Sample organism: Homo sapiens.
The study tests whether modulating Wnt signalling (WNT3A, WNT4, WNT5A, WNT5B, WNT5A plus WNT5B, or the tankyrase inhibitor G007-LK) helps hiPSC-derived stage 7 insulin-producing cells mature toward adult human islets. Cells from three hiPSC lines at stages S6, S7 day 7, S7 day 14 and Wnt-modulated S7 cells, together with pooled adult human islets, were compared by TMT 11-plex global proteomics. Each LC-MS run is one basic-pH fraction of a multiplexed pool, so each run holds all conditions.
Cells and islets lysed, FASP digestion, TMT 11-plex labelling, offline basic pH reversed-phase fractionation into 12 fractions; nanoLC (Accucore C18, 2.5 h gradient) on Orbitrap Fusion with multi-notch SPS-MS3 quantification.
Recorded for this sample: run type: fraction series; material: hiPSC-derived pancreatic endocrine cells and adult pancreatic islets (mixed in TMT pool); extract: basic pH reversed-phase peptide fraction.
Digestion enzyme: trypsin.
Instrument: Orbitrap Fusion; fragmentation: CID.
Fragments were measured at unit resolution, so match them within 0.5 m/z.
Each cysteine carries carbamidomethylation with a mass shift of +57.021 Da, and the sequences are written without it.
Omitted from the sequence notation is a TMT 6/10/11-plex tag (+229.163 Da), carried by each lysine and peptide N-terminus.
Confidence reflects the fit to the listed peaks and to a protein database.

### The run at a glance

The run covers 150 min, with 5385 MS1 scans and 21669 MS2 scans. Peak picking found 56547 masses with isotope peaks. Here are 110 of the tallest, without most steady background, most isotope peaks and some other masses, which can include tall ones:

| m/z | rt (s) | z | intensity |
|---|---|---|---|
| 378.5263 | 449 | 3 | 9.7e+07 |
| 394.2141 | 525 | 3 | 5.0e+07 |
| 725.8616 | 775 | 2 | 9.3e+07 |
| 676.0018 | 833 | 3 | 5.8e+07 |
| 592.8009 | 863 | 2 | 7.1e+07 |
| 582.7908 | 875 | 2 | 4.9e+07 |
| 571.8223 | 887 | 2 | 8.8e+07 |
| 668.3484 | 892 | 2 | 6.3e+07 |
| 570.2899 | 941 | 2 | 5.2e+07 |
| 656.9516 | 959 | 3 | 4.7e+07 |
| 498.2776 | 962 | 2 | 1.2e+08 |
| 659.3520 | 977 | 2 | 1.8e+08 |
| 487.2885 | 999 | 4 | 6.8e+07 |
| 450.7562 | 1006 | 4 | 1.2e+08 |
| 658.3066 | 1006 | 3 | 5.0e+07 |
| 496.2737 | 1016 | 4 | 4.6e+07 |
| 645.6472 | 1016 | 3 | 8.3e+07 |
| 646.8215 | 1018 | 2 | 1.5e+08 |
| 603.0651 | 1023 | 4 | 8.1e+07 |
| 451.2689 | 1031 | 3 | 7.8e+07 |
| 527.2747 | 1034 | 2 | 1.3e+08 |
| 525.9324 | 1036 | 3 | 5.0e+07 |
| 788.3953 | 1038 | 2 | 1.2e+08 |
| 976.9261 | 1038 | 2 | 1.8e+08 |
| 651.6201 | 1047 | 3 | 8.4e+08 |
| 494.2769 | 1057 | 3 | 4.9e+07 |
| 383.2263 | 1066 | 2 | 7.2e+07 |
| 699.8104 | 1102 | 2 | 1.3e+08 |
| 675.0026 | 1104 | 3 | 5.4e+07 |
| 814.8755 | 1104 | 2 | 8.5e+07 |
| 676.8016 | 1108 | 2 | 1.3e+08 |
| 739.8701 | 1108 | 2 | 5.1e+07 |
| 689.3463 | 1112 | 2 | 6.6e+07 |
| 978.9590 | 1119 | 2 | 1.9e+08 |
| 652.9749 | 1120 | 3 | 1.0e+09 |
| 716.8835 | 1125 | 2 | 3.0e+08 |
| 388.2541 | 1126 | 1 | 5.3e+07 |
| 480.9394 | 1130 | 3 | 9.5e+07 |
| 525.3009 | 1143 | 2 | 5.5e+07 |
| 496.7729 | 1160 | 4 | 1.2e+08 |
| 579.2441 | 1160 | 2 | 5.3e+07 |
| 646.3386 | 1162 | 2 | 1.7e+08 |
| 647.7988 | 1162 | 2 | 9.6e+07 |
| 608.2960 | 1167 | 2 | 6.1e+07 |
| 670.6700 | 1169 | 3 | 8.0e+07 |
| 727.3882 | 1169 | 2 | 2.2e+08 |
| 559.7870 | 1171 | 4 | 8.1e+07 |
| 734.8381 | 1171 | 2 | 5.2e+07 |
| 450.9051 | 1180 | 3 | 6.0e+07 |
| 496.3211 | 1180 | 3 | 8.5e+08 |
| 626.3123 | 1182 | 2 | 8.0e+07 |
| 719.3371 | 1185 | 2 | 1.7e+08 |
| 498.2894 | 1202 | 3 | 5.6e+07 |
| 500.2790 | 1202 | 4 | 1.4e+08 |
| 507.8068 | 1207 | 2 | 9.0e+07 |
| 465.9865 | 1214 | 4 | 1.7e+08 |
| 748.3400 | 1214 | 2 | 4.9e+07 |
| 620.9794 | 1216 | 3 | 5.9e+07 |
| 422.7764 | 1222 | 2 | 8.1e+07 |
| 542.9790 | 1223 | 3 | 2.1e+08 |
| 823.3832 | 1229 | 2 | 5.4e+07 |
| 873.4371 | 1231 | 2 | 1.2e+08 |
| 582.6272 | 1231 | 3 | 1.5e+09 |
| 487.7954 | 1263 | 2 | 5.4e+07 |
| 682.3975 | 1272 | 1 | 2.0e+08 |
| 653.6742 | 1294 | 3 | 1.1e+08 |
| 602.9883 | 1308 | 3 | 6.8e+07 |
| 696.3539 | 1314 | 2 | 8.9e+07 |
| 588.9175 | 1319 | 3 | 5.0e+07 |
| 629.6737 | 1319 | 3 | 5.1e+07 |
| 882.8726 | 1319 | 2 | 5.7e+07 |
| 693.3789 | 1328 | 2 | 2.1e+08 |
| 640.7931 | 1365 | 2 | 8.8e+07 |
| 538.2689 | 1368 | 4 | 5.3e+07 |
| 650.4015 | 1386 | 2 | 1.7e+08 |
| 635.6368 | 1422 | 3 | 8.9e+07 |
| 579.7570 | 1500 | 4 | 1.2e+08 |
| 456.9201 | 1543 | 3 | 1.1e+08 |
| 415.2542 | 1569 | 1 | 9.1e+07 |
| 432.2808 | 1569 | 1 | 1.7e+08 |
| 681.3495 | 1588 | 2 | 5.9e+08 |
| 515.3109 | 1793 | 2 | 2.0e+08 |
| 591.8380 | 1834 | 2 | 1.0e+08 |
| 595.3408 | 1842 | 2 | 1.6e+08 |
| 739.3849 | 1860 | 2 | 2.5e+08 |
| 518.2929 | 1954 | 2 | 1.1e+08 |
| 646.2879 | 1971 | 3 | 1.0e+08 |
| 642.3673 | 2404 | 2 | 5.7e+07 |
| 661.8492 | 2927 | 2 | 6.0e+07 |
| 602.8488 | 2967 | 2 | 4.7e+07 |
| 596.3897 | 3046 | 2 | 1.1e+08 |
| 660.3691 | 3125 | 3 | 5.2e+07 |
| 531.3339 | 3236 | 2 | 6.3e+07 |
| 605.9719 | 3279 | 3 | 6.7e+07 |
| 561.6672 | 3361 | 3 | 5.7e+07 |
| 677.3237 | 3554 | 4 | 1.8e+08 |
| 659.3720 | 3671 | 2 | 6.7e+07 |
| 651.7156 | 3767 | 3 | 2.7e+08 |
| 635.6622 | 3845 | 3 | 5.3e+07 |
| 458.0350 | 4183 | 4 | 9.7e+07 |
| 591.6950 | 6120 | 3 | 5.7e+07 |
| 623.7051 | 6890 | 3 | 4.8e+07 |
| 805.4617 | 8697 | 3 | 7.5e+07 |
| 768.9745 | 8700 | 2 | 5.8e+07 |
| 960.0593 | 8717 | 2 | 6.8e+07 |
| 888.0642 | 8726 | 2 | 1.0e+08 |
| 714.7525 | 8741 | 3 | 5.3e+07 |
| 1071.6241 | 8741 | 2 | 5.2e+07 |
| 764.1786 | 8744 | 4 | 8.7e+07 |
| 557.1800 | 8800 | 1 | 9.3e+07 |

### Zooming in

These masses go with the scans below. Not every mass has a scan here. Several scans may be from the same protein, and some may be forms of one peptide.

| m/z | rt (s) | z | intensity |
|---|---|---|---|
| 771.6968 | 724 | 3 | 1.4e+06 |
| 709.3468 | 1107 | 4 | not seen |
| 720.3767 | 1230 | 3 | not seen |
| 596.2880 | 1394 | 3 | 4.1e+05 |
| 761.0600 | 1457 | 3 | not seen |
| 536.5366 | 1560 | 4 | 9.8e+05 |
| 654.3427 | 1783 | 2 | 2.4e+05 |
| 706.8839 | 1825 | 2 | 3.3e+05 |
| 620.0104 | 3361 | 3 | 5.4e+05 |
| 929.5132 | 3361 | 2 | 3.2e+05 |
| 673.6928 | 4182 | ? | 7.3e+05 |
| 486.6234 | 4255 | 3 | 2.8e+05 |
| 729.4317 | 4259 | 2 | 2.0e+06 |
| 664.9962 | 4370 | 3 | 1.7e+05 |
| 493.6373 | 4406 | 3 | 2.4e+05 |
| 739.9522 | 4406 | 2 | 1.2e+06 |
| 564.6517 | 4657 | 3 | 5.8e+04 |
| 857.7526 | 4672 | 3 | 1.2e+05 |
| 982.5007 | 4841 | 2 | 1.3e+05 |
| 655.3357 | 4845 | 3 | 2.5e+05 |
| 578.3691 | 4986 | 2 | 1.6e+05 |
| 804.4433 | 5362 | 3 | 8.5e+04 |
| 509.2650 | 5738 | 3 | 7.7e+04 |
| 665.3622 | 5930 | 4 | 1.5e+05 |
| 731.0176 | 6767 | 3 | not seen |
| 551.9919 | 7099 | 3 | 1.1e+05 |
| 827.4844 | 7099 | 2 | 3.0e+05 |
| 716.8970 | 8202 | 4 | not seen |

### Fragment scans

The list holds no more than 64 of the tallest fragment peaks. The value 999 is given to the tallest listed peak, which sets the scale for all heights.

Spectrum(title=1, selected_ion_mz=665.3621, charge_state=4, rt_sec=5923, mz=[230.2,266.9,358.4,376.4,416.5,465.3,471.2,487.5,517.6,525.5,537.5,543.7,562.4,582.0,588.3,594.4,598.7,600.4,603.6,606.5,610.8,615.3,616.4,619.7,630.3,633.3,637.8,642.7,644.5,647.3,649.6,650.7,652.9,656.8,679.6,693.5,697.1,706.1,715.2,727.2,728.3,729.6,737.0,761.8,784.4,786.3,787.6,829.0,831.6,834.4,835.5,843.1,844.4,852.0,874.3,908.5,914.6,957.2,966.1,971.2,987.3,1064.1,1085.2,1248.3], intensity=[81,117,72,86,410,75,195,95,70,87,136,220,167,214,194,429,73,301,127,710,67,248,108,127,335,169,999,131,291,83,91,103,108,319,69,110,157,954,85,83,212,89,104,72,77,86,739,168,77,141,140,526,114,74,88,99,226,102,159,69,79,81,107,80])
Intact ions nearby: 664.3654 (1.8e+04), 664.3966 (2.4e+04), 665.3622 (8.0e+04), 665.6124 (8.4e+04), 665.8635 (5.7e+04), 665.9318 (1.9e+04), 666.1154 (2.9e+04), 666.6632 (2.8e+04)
Match: QEQIDNQYHSLLELGEKR (confidence 99%)
What each peak is: [(266.9, "y(2) 2+"), (358.4, "b(1)"), (416.5, "y(5) 2+"), (471.2, "y(10) 3+"), (525.5, "y(11) 3+"), (537.5, "y(7) 2+"), (615.3, "b(3)"), (616.4, "b(3) isotope"), (637.8, "y(9) 2+"), (644.5, "y(14) 3+ or y(3)-NH3"), (693.5, "b(9) 2+"), (706.1, "y(10) 2+"), (728.3, "b(4)"), (737.0, "b(10) 2+"), (784.4, "b(11)-H2O 2+"), (787.6, "y(11) 2+"), (829.0, "b(17) 3+"), (831.6, "y(5)"), (908.5, "y(13) 2+"), (914.6, "b(13) 2+"), (966.1, "y(14) 2+"), (971.2, "b(14) 2+"), (1064.1, "b(16) 2+")]

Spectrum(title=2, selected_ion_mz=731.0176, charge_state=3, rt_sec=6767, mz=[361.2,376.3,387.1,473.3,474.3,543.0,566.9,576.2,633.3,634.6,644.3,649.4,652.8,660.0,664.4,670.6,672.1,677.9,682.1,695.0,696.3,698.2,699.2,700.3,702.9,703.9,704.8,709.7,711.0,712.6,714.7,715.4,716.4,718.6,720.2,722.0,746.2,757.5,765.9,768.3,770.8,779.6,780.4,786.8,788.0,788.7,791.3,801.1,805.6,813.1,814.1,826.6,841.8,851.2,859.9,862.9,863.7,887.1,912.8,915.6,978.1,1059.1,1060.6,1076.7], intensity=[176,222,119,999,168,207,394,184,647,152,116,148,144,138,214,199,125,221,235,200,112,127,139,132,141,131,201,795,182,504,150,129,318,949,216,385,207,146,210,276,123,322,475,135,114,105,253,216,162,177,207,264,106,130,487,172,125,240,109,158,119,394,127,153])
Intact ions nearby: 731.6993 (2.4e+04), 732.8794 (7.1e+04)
Match: MPGEGWGDPCELCPK (confidence 99%)
What each peak is: [(361.2, "b(1)"), (376.3, "y(1)"), (473.3, "y(2)"), (474.3, "y(2) isotope"), (566.9, "y(7) 2+"), (633.3, "y(3)"), (652.8, "y(9) 2+"), (746.2, "y(4) or y(10) 2+"), (779.6, "b(12) 2+"), (859.9, "b(13) 2+")]

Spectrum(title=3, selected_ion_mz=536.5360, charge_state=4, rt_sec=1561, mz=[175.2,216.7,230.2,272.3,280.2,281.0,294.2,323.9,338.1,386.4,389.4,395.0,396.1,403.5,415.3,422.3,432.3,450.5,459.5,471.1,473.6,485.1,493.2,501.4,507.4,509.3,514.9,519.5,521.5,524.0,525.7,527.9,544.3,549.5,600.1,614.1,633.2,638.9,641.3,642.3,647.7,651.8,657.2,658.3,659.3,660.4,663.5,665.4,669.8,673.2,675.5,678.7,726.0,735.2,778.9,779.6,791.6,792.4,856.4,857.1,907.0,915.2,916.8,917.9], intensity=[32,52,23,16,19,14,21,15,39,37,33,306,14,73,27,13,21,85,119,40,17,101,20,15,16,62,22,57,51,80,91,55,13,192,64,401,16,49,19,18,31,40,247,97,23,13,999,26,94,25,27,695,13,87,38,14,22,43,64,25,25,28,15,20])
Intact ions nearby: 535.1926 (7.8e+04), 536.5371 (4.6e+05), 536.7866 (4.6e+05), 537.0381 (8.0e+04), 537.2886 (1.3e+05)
Match: KSMYEEEINETRR (confidence 99%)
What each peak is: [(175.2, "y(1)"), (294.2, "b(1) 2+"), (395.0, "y(6) 2+"), (415.3, "y(3)-NH3"), (432.3, "y(3)"), (450.5, "y(7)-H2O 2+"), (459.5, "y(7) 2+"), (485.1, "b(4) 2+"), (524.0, "y(8) 2+"), (549.5, "b(5) 2+"), (614.1, "b(6) 2+"), (675.5, "y(5)"), (678.7, "b(7) 2+"), (735.2, "b(8) 2+ or y(11) 2+"), (778.9, "y(12) 2+"), (907.0, "b(11) 2+")]

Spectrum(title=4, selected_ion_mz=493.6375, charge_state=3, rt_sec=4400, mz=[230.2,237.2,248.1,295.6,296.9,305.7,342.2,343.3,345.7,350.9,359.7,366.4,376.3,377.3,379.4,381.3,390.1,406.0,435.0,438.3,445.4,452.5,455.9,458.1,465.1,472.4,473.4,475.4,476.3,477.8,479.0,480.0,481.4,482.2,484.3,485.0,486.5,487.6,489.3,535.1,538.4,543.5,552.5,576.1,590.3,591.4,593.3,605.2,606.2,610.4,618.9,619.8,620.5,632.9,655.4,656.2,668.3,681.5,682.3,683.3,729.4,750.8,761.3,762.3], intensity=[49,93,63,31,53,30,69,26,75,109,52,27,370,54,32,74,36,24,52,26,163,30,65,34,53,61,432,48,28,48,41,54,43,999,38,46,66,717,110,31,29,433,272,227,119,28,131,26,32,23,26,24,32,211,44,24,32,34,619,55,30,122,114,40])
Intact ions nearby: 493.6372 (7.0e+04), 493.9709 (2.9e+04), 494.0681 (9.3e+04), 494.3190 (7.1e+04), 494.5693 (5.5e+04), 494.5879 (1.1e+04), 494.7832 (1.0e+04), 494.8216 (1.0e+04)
Match: LSYPAQTLK (confidence 99%)
What each peak is: [(350.9, "y(4)-H2O 2+"), (359.7, "y(4) 2+"), (376.3, "y(1)"), (377.3, "y(1) isotope"), (445.4, "b(6) 2+"), (487.6, "p-H2O 3+"), (489.3, "y(2)"), (543.5, "b(8)-H2O 2+"), (552.5, "b(8) 2+"), (590.3, "y(3)"), (591.4, "y(3) isotope"), (593.3, "b(3)"), (761.3, "b(5)"), (762.3, "b(5) isotope")]

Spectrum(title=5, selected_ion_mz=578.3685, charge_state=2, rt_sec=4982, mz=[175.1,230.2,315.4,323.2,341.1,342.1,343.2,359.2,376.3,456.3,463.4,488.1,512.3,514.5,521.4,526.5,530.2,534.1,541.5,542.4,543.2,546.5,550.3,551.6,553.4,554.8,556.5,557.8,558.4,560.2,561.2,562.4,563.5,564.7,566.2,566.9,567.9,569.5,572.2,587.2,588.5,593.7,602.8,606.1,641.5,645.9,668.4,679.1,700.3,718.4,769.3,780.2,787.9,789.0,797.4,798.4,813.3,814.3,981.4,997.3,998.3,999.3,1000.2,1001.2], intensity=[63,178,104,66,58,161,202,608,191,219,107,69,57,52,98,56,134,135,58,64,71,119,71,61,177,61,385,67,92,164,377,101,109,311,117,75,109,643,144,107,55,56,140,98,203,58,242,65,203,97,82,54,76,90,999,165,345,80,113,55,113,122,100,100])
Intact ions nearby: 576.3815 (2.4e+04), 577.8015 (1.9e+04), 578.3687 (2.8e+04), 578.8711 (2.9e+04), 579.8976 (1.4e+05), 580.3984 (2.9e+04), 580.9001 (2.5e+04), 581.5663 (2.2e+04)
Match: LLLVEPSR (confidence 99%)
What each peak is: [(175.1, "y(1)"), (315.4, "a(1)"), (341.1, "y(3)-H2O"), (343.2, "b(1)"), (359.2, "y(3)"), (456.3, "b(2)"), (488.1, "y(4)"), (541.5, "a(3)"), (587.2, "y(5)"), (668.4, "b(4)"), (700.3, "y(6)"), (797.4, "b(5)"), (798.4, "b(5) isotope"), (813.3, "y(7)"), (814.3, "y(7) isotope"), (981.4, "b(7)")]

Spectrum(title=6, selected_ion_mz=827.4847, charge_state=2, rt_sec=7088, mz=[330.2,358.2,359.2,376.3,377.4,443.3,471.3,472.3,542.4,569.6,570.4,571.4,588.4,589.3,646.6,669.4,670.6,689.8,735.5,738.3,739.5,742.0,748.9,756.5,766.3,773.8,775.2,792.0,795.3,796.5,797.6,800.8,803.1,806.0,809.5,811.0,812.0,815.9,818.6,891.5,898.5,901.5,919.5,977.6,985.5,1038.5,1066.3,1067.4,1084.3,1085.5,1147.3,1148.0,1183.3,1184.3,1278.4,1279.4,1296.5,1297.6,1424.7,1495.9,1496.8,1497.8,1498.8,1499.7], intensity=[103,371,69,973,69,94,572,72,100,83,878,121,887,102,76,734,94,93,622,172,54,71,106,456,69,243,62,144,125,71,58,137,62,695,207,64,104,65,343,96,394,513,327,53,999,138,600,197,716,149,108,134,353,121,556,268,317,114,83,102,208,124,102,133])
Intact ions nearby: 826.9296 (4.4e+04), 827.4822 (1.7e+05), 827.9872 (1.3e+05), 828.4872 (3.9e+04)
Match: QLVVSYFPDK (confidence 99%)
What each peak is: [(330.2, "a(1)"), (358.2, "b(1)"), (376.3, "y(1)"), (377.4, "y(1) isotope"), (443.3, "a(2)"), (471.3, "b(2)"), (472.3, "b(2) isotope"), (542.4, "a(3)"), (570.4, "b(3)"), (588.4, "y(3)"), (589.3, "y(3) isotope"), (669.4, "b(4)"), (735.5, "y(4)"), (756.5, "b(5)"), (818.6, "p-H2O 2+"), (898.5, "y(5)"), (901.5, "b(6)-H2O"), (919.5, "b(6)"), (985.5, "y(6)")]

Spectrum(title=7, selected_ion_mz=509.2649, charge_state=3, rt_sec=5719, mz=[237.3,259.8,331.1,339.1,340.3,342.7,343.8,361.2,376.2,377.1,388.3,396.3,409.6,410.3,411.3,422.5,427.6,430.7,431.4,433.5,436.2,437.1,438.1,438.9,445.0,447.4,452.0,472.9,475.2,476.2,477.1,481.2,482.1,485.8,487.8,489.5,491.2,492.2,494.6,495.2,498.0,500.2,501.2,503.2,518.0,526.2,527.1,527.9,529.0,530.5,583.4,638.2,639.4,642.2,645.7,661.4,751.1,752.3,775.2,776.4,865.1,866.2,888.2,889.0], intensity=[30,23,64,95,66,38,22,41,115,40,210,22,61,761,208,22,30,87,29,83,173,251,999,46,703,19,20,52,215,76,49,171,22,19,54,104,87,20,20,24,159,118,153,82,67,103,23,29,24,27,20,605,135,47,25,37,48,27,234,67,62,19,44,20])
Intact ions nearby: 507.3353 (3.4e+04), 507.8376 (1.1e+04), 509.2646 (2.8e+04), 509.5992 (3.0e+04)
Match: ASLCNLYNWR (confidence 99%)
What each peak is: [(361.2, "y(2)"), (376.2, "y(5) 2+"), (388.3, "b(5) 2+ or b(2)"), (433.5, "y(6) 2+"), (445.0, "b(6) 2+"), (475.2, "y(3)"), (476.2, "y(3) isotope"), (501.2, "b(3)"), (503.2, "p-H2O 3+"), (526.2, "b(7) 2+"), (638.2, "y(4)"), (639.4, "y(4) isotope"), (661.4, "b(4)"), (775.2, "b(5)")]

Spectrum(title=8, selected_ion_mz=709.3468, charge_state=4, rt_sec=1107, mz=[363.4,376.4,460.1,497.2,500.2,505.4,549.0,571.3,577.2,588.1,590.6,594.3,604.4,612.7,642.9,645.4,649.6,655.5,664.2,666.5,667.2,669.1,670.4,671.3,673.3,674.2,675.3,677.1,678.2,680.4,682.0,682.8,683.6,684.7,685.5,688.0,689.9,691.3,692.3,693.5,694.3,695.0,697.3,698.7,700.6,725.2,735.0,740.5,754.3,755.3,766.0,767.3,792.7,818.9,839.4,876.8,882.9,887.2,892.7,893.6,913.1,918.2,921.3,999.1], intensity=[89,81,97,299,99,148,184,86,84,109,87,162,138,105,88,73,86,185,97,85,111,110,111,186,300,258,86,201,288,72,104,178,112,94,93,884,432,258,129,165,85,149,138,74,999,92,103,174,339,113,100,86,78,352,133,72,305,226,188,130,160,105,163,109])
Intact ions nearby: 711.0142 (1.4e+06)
Match: KQYDLTGNEEQACNHQNNGR (confidence 99%)
What each peak is: [(460.1, "y(4)"), (588.1, "y(5)"), (604.4, "b(6) 2+"), (664.2, "y(11) 2+"), (689.9, "b(8) 2+"), (725.2, "y(6)"), (754.3, "b(9) 2+"), (792.7, "b(16) 3+"), (818.9, "b(10) 2+"), (839.4, "y(7)"), (882.9, "b(11) 2+"), (921.3, "y(16) 2+")]

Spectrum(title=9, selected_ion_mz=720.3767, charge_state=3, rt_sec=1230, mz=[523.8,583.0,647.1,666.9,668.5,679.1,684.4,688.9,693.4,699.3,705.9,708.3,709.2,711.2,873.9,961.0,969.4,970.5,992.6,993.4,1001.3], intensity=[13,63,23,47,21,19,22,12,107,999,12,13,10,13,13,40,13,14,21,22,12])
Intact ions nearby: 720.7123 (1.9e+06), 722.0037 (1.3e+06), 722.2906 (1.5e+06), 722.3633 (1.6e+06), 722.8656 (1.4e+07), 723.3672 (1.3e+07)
Match: KSM[+15.9949]YEEEINETRR (confidence 60%)
What each peak is: [(993.4, "b(12) 2+")]

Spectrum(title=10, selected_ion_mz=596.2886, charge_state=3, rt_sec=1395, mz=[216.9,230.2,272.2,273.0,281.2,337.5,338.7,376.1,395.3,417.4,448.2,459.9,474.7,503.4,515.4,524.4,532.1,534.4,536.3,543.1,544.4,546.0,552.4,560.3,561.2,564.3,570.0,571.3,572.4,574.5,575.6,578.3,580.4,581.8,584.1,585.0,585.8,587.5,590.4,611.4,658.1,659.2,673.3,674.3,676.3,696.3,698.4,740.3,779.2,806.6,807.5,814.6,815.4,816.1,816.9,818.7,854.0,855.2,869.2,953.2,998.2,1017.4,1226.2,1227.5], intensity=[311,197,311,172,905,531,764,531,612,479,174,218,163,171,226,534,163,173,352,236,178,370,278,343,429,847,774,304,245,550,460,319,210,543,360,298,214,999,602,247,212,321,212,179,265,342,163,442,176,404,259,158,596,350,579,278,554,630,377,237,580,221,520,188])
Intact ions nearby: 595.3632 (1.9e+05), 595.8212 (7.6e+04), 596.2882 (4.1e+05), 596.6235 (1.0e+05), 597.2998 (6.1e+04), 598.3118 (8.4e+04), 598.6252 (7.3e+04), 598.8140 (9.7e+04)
Compared with scan 3, the neutral mass is about 356.27 Da lighter. Recurring here: that scan's y(6) 2+, y(7) 2+ and y(8) 2+.
Match: SMYEEEIN[+0.9840]ETRR (confidence 99%)
What each peak is: [(338.7, "y(5) 2+"), (395.3, "y(6) 2+"), (448.2, "b(2)"), (459.9, "y(7) 2+"), (524.4, "y(8) 2+"), (543.1, "y(4)-H2O"), (561.2, "y(4)"), (590.4, "p-H2O 3+"), (658.1, "y(5)-H2O"), (676.3, "y(5)"), (740.3, "b(4)"), (806.6, "b(11) 2+"), (869.2, "b(5)"), (998.2, "b(6)"), (1226.2, "b(8)")]

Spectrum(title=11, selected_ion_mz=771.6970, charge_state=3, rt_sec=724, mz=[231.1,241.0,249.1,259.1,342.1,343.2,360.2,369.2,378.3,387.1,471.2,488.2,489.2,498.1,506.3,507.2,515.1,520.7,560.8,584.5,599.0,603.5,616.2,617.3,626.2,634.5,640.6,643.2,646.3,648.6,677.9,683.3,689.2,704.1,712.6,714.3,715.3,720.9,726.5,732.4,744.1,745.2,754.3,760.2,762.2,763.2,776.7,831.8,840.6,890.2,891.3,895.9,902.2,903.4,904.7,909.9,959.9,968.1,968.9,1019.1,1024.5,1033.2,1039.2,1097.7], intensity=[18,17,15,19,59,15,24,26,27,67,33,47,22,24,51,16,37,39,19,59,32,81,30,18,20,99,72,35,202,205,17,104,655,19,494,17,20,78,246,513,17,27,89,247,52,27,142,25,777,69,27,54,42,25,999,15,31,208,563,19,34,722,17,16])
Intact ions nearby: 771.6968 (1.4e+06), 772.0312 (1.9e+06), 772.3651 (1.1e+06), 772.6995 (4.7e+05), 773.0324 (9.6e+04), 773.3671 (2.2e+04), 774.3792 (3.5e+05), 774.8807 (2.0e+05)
Match: AACEQLHQQQQQQQEET (confidence 99%)
What each peak is: [(488.2, "y(4)-H2O"), (506.3, "y(4)"), (507.2, "y(4) isotope"), (616.2, "y(5)-H2O"), (643.2, "b(4)-H2O"), (648.6, "b(9) 2+"), (712.6, "b(10) 2+"), (745.2, "y(6)-NH3"), (754.3, "y(12)-NH3 2+ or y(12)-H2O 2+"), (762.2, "y(6)"), (763.2, "y(6) isotope"), (776.7, "b(11) 2+"), (840.6, "b(12) 2+"), (890.2, "y(7)"), (902.2, "b(6)"), (904.7, "b(13) 2+"), (968.9, "b(14) 2+"), (1033.2, "b(15) 2+")]

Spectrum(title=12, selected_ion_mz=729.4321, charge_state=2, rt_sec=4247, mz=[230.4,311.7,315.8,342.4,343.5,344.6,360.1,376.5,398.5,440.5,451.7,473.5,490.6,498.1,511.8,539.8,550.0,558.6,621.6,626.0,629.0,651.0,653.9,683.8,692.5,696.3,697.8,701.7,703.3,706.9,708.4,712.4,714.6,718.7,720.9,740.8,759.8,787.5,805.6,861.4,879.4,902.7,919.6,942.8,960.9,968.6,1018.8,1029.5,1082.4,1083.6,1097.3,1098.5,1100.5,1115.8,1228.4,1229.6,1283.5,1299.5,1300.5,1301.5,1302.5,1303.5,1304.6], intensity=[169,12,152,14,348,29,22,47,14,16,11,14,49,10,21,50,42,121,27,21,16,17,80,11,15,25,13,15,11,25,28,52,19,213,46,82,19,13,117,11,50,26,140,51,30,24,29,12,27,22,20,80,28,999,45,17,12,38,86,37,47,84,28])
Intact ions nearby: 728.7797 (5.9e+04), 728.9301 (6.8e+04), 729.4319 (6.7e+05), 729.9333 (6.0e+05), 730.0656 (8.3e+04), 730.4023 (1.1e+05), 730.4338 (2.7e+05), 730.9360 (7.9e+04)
Match: LPVNSPMNK (confidence 99%)
What each peak is: [(343.5, "b(1)"), (360.1, "y(4) 2+"), (376.5, "y(1)"), (440.5, "b(2)"), (490.6, "y(2)"), (539.8, "b(3)"), (558.6, "y(8) 2+"), (621.6, "y(3)"), (718.7, "y(4)"), (720.9, "p-H2O 2+"), (740.8, "b(5)"), (805.6, "y(5)"), (902.7, "y(6)-NH3"), (919.6, "y(6)"), (968.6, "b(7)"), (1018.8, "y(7)"), (1115.8, "y(8)")]

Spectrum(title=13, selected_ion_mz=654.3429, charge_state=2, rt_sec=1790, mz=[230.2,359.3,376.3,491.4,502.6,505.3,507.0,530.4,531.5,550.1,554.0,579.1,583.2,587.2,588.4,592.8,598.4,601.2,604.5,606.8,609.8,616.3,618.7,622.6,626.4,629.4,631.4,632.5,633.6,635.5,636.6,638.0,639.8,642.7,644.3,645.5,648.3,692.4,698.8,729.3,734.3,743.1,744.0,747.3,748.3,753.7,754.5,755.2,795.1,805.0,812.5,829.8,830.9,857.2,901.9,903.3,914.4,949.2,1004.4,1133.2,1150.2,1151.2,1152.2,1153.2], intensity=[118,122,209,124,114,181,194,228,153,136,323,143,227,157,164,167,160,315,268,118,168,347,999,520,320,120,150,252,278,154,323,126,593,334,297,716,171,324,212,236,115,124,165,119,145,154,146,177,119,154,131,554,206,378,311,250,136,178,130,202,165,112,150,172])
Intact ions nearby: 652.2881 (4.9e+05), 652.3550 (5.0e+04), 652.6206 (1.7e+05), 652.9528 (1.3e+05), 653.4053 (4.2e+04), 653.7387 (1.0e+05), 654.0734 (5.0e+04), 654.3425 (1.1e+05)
Match: EQELQFER (confidence 99%)
What each peak is: [(359.3, "b(1)"), (579.1, "y(4)"), (588.4, "a(3)"), (598.4, "b(3)-H2O"), (616.3, "b(3)"), (645.5, "p-H2O 2+"), (692.4, "y(5)"), (729.3, "b(4)"), (1004.4, "b(6)")]

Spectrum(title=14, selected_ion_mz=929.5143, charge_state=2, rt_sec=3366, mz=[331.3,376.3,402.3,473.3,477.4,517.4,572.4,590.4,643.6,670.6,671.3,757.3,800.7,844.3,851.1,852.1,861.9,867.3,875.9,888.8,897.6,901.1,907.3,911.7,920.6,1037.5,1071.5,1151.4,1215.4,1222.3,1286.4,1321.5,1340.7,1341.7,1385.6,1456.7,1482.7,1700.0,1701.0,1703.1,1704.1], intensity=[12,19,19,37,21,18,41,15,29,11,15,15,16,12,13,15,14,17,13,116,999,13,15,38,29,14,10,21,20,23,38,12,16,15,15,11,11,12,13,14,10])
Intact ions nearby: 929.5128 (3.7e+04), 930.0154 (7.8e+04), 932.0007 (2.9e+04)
Match: TAAVANSM[+15.9949]NYLTK (confidence 90%)
What each peak is: [(376.3, "y(1)"), (473.3, "b(3)"), (477.4, "y(2)"), (590.4, "y(3)"), (643.6, "b(5)"), (920.6, "p-H2O 2+"), (1215.4, "y(8)"), (1286.4, "y(9)")]

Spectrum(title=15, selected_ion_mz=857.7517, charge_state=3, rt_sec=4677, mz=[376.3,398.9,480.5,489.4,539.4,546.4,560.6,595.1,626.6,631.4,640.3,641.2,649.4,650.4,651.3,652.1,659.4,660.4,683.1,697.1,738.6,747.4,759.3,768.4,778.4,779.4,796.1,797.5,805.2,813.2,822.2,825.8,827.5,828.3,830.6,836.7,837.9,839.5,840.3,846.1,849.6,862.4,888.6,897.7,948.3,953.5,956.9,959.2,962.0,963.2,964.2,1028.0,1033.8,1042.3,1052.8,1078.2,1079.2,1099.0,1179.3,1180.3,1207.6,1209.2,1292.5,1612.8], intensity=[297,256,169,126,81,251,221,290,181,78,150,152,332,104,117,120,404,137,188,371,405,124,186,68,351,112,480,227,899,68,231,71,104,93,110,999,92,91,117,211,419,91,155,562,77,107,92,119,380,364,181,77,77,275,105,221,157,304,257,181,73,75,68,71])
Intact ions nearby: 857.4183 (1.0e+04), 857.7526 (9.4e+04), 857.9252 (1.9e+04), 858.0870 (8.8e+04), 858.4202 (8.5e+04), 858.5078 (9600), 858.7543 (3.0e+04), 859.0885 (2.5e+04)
Match: GSTALHYCCLTDNAECLK (confidence 99%)
What each peak is: [(376.3, "y(1)"), (398.9, "b(6) 2+"), (480.5, "b(7) 2+"), (489.4, "y(2)"), (546.4, "b(4)"), (560.6, "b(8) 2+"), (640.3, "b(9) 2+"), (649.4, "y(3)"), (650.4, "y(3) isotope"), (659.4, "b(5)"), (660.4, "b(5) isotope"), (697.1, "b(10) 2+"), (738.6, "b(11)-H2O 2+"), (747.4, "b(11) 2+"), (768.4, "a(6)"), (778.4, "y(4)"), (779.4, "y(4) isotope"), (796.1, "b(12)-H2O 2+ or b(6)"), (805.2, "b(12) 2+"), (849.6, "y(5)"), (888.6, "y(12) 2+ or b(14)-H2O 2+"), (897.7, "b(14) 2+"), (956.9, "y(13) 2+"), (962.0, "b(15) 2+"), (1042.3, "b(16) 2+"), (1099.0, "b(17) 2+"), (1292.5, "y(9)"), (1612.8, "y(11)")]

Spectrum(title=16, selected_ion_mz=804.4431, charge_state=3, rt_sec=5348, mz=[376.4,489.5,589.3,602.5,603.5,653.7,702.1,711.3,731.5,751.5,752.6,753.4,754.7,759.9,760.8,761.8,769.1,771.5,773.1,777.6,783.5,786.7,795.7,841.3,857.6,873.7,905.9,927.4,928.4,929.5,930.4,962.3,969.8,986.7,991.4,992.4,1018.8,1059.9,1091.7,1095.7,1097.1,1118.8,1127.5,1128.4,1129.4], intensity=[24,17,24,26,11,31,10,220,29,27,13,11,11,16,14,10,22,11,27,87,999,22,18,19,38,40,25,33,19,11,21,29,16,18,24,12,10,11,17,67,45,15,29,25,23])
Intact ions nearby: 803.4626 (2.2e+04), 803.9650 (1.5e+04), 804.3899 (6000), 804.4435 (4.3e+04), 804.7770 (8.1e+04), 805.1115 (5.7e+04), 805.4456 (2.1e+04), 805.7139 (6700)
Match: NSCVKEEDM[+15.9949]LELLK (confidence 99%)
What each peak is: [(376.4, "y(1)"), (602.5, "y(3)"), (603.5, "y(3) isotope"), (711.3, "b(8) 2+"), (731.5, "y(4)"), (962.3, "b(12) 2+")]

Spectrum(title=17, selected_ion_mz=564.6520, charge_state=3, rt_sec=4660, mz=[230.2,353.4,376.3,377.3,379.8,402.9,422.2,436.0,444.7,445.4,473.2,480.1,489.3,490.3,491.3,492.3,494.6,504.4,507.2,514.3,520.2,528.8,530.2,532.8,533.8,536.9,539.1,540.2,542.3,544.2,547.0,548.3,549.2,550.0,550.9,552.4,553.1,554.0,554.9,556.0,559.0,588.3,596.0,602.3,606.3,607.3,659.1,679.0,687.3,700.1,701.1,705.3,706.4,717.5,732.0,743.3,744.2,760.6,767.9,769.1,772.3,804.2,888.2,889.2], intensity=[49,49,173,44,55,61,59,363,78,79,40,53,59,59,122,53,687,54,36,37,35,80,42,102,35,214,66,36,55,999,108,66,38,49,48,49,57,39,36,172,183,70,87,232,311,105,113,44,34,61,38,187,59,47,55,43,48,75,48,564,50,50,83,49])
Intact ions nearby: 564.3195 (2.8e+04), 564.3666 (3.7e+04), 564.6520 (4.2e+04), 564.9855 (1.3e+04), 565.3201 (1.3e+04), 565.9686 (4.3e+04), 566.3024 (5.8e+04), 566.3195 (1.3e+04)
Match: ACQLSVVVDDK (confidence 99%)
What each peak is: [(376.3, "y(1)"), (377.3, "y(1) isotope"), (436.0, "b(6)-H2O 2+"), (473.2, "y(2)-H2O"), (491.3, "y(2)"), (492.3, "y(2) isotope"), (494.6, "b(7) 2+"), (544.2, "b(8) 2+"), (552.4, "y(8) 2+"), (559.0, "p-H2O 3+"), (606.3, "y(3)"), (607.3, "y(3) isotope"), (659.1, "b(10) 2+"), (705.3, "y(4)"), (706.4, "y(4) isotope"), (888.2, "b(6)"), (889.2, "b(6) isotope")]

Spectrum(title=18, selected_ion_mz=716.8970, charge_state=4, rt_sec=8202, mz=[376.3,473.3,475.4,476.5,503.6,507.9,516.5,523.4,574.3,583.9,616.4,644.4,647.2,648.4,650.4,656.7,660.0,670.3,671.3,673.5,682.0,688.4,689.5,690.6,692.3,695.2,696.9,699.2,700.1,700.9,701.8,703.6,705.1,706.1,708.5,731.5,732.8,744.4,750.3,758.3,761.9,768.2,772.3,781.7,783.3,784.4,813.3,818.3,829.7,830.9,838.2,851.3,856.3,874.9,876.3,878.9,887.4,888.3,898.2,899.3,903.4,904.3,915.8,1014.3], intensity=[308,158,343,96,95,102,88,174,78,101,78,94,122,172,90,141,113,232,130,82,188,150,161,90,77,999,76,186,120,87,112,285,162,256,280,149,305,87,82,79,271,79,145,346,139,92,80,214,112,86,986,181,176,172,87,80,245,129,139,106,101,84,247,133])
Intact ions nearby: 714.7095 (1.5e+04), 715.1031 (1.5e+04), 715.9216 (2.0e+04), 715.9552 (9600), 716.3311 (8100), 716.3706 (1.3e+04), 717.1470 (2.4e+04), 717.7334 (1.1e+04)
Match: TSPENETELIKEHDLFFK (confidence 99%)
What each peak is: [(376.3, "y(1)"), (523.4, "y(2)"), (644.4, "b(4)"), (670.3, "y(3)"), (671.3, "y(3) isotope"), (732.8, "b(15) 3+"), (758.3, "b(5)"), (781.7, "b(16) 3+"), (783.3, "y(4)"), (784.4, "y(4) isotope"), (851.3, "b(11) 2+"), (887.4, "b(6)"), (888.3, "b(6) isotope")]

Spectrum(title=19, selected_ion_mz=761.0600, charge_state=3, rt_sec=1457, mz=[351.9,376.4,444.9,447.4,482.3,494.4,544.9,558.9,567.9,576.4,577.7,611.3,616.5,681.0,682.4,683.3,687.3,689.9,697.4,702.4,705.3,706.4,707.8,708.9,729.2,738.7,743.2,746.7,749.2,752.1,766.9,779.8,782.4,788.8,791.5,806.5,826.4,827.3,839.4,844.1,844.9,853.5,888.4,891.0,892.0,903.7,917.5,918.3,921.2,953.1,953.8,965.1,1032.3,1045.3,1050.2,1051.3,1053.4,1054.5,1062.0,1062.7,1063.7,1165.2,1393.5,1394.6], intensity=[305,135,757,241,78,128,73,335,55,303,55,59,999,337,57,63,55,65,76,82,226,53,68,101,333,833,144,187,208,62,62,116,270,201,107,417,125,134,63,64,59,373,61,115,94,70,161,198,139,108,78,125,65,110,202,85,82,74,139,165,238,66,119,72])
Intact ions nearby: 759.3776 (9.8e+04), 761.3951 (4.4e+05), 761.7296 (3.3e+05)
Match: KDADVEDEDTEEAK (confidence 99%)
What each peak is: [(351.9, "b(2) 2+"), (376.4, "y(1)"), (444.9, "b(4) 2+"), (447.4, "y(2)"), (494.4, "b(5) 2+"), (558.9, "b(6) 2+"), (576.4, "y(3)"), (616.5, "b(7) 2+"), (681.0, "b(8) 2+"), (687.3, "y(4)-H2O"), (697.4, "y(10) 2+"), (702.4, "b(2)"), (705.3, "y(4)"), (706.4, "y(4) isotope"), (738.7, "b(9) 2+"), (779.8, "b(10)-H2O 2+"), (788.8, "b(10) 2+"), (806.5, "y(5)"), (853.5, "b(11) 2+"), (888.4, "b(4)"), (918.3, "b(12) 2+"), (953.8, "b(13) 2+"), (1393.5, "y(10)"), (1394.6, "y(10) isotope")]

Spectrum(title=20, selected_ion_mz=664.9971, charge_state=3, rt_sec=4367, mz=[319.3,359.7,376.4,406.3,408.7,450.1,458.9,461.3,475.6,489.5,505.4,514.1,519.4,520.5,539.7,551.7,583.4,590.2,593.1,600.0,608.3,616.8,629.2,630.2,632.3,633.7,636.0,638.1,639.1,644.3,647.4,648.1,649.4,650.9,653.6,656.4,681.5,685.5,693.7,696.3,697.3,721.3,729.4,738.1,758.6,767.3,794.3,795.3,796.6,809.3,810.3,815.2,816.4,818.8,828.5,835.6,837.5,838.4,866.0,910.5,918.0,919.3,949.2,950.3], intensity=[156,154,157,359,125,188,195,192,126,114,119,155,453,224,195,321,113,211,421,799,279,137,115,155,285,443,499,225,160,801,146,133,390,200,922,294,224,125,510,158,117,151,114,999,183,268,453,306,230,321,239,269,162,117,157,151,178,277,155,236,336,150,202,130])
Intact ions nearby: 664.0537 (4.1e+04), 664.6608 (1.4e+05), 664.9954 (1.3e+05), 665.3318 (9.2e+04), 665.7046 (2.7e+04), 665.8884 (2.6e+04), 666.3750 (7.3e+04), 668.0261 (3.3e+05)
Match: QFYFTQGGNLM[+15.9949]SQAR (confidence 90%)
What each peak is: [(461.3, "y(4)"), (505.4, "b(2)"), (551.7, "b(7) 2+"), (590.2, "y(5)-H2O or y(11) 2+"), (608.3, "y(5)"), (693.7, "b(10) 2+"), (721.3, "y(6)"), (835.6, "y(7)")]

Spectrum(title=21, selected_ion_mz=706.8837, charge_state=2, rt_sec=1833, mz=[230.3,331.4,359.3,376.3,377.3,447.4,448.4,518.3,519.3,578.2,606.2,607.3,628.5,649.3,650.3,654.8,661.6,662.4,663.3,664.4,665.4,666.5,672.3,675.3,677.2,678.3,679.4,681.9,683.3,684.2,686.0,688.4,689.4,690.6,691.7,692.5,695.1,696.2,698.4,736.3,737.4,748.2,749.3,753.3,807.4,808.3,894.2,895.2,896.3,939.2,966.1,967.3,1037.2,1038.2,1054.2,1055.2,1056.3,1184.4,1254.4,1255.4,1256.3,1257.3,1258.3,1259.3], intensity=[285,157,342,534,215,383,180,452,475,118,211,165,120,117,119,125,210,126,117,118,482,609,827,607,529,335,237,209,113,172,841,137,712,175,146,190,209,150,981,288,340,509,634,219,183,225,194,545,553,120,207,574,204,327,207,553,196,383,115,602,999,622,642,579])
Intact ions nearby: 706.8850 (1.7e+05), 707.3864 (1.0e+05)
Match: ECSAAFAAK (confidence 99%)
What each peak is: [(331.4, "a(1)"), (359.3, "b(1)"), (376.3, "y(1)"), (447.4, "y(2)"), (518.3, "y(3)"), (519.3, "b(2)"), (578.2, "a(3)"), (606.2, "b(3)"), (649.3, "a(4)"), (665.4, "y(4)"), (677.2, "b(4)"), (736.3, "y(5)"), (748.2, "b(5)"), (807.4, "y(6)")]

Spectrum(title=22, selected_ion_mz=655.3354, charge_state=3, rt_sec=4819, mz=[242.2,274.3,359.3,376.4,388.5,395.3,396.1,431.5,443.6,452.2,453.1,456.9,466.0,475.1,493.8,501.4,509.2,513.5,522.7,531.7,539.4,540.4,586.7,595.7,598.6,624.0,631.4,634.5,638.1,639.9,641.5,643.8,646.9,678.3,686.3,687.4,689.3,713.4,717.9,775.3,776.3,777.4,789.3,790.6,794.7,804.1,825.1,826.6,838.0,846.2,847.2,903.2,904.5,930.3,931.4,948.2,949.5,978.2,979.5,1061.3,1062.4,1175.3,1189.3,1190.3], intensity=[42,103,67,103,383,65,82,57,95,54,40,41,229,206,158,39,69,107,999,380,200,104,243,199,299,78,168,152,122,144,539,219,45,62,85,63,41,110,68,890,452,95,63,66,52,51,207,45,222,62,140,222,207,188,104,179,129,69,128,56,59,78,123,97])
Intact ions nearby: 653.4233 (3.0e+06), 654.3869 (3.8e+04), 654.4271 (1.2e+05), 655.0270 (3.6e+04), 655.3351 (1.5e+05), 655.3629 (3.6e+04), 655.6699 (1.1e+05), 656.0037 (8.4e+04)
Match: LASSTDGSLQPFGDSPR (confidence 99%)
What each peak is: [(388.5, "y(7) 2+"), (396.1, "b(2)-H2O"), (452.2, "y(8) 2+"), (475.1, "b(8) 2+"), (531.7, "b(9) 2+"), (595.7, "b(10) 2+"), (638.1, "y(12) 2+"), (643.8, "b(11) 2+"), (678.3, "y(6)"), (689.3, "b(5)"), (775.3, "y(7)"), (776.3, "y(7) isotope"), (804.1, "b(6)"), (838.0, "b(15)-H2O 2+"), (847.2, "b(15) 2+"), (903.2, "y(8)"), (930.3, "b(8)-H2O"), (931.4, "b(8)-H2O isotope"), (948.2, "b(8)"), (1061.3, "b(9)")]

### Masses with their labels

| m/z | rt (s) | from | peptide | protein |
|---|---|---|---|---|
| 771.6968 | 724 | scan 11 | AACEQLHQQQQQQQEET | PURA |
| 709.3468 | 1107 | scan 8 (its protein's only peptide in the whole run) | KQYDLTGNEEQACNHQNNGR | DNAJB14 (rests on one peptide) |
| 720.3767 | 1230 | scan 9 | KSM[+15.9949]YEEEINETRR (uncertain) | LMNB1, if the peptide is right |
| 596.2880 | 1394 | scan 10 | SMYEEEIN[+0.9840]ETRR | LMNB1 |
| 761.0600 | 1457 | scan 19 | KDADVEDEDTEEAK | AQR |
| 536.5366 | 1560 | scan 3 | KSMYEEEINETRR | LMNB1 |
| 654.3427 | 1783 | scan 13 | EQELQFER | CTNND2 |
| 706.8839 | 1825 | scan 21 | ECSAAFAAK | RREB1 |
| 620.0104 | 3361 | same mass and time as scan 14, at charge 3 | TAAVANSM[+15.9949]NYLTK | UGGT1 |
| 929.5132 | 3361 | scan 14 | TAAVANSM[+15.9949]NYLTK | UGGT1 |
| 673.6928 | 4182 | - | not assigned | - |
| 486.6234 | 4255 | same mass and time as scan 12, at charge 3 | LPVNSPMNK | CHGA |
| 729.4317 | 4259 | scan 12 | LPVNSPMNK | CHGA |
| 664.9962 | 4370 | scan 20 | QFYFTQGGNLM[+15.9949]SQAR | APPL1 |
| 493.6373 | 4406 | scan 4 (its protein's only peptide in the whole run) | LSYPAQTLK | MFSD10 (rests on one peptide) |
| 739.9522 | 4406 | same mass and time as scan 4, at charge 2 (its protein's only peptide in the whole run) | LSYPAQTLK | MFSD10 (rests on one peptide) |
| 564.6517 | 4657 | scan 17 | ACQLSVVVDDK | DNMT1 |
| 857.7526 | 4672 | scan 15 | GSTALHYCCLTDNAECLK | ASAP2 |
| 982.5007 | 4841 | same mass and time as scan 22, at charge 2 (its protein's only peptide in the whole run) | LASSTDGSLQPFGDSPR | GPC2 (rests on one peptide) |
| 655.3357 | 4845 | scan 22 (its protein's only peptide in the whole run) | LASSTDGSLQPFGDSPR | GPC2 (rests on one peptide) |
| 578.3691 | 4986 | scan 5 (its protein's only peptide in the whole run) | LLLVEPSR | ORC1 (rests on one peptide) |
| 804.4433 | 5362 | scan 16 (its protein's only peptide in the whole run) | NSCVKEEDM[+15.9949]LELLK | GTF2E1 (rests on one peptide) |
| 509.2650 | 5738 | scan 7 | ASLCNLYNWR | AQR |
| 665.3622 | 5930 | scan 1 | QEQIDNQYHSLLELGEKR | a variant or close relative of SPTAN1 |
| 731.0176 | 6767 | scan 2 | MPGEGWGDPCELCPK | FBN2 |
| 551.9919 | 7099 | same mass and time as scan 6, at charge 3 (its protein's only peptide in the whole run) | QLVVSYFPDK | TMEM41A (rests on one peptide) |
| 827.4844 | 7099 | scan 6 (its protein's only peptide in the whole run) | QLVVSYFPDK | TMEM41A (rests on one peptide) |
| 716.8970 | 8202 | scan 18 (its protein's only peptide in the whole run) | TSPENETELIKEHDLFFK | ATP11B (rests on one peptide) |

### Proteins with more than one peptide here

- Scans 3 and 10: 2 peptides of Lamin-B1 (LMNB1, P20700). These scans cover residues 209-221 of its 586 residues. Scan 9 may belong here too.
- Scans 7 and 19: 2 peptides of RNA helicase aquarius (AQR, O60306). These scans cover residues 762-775 and 1141-1150 of its 1485 residues.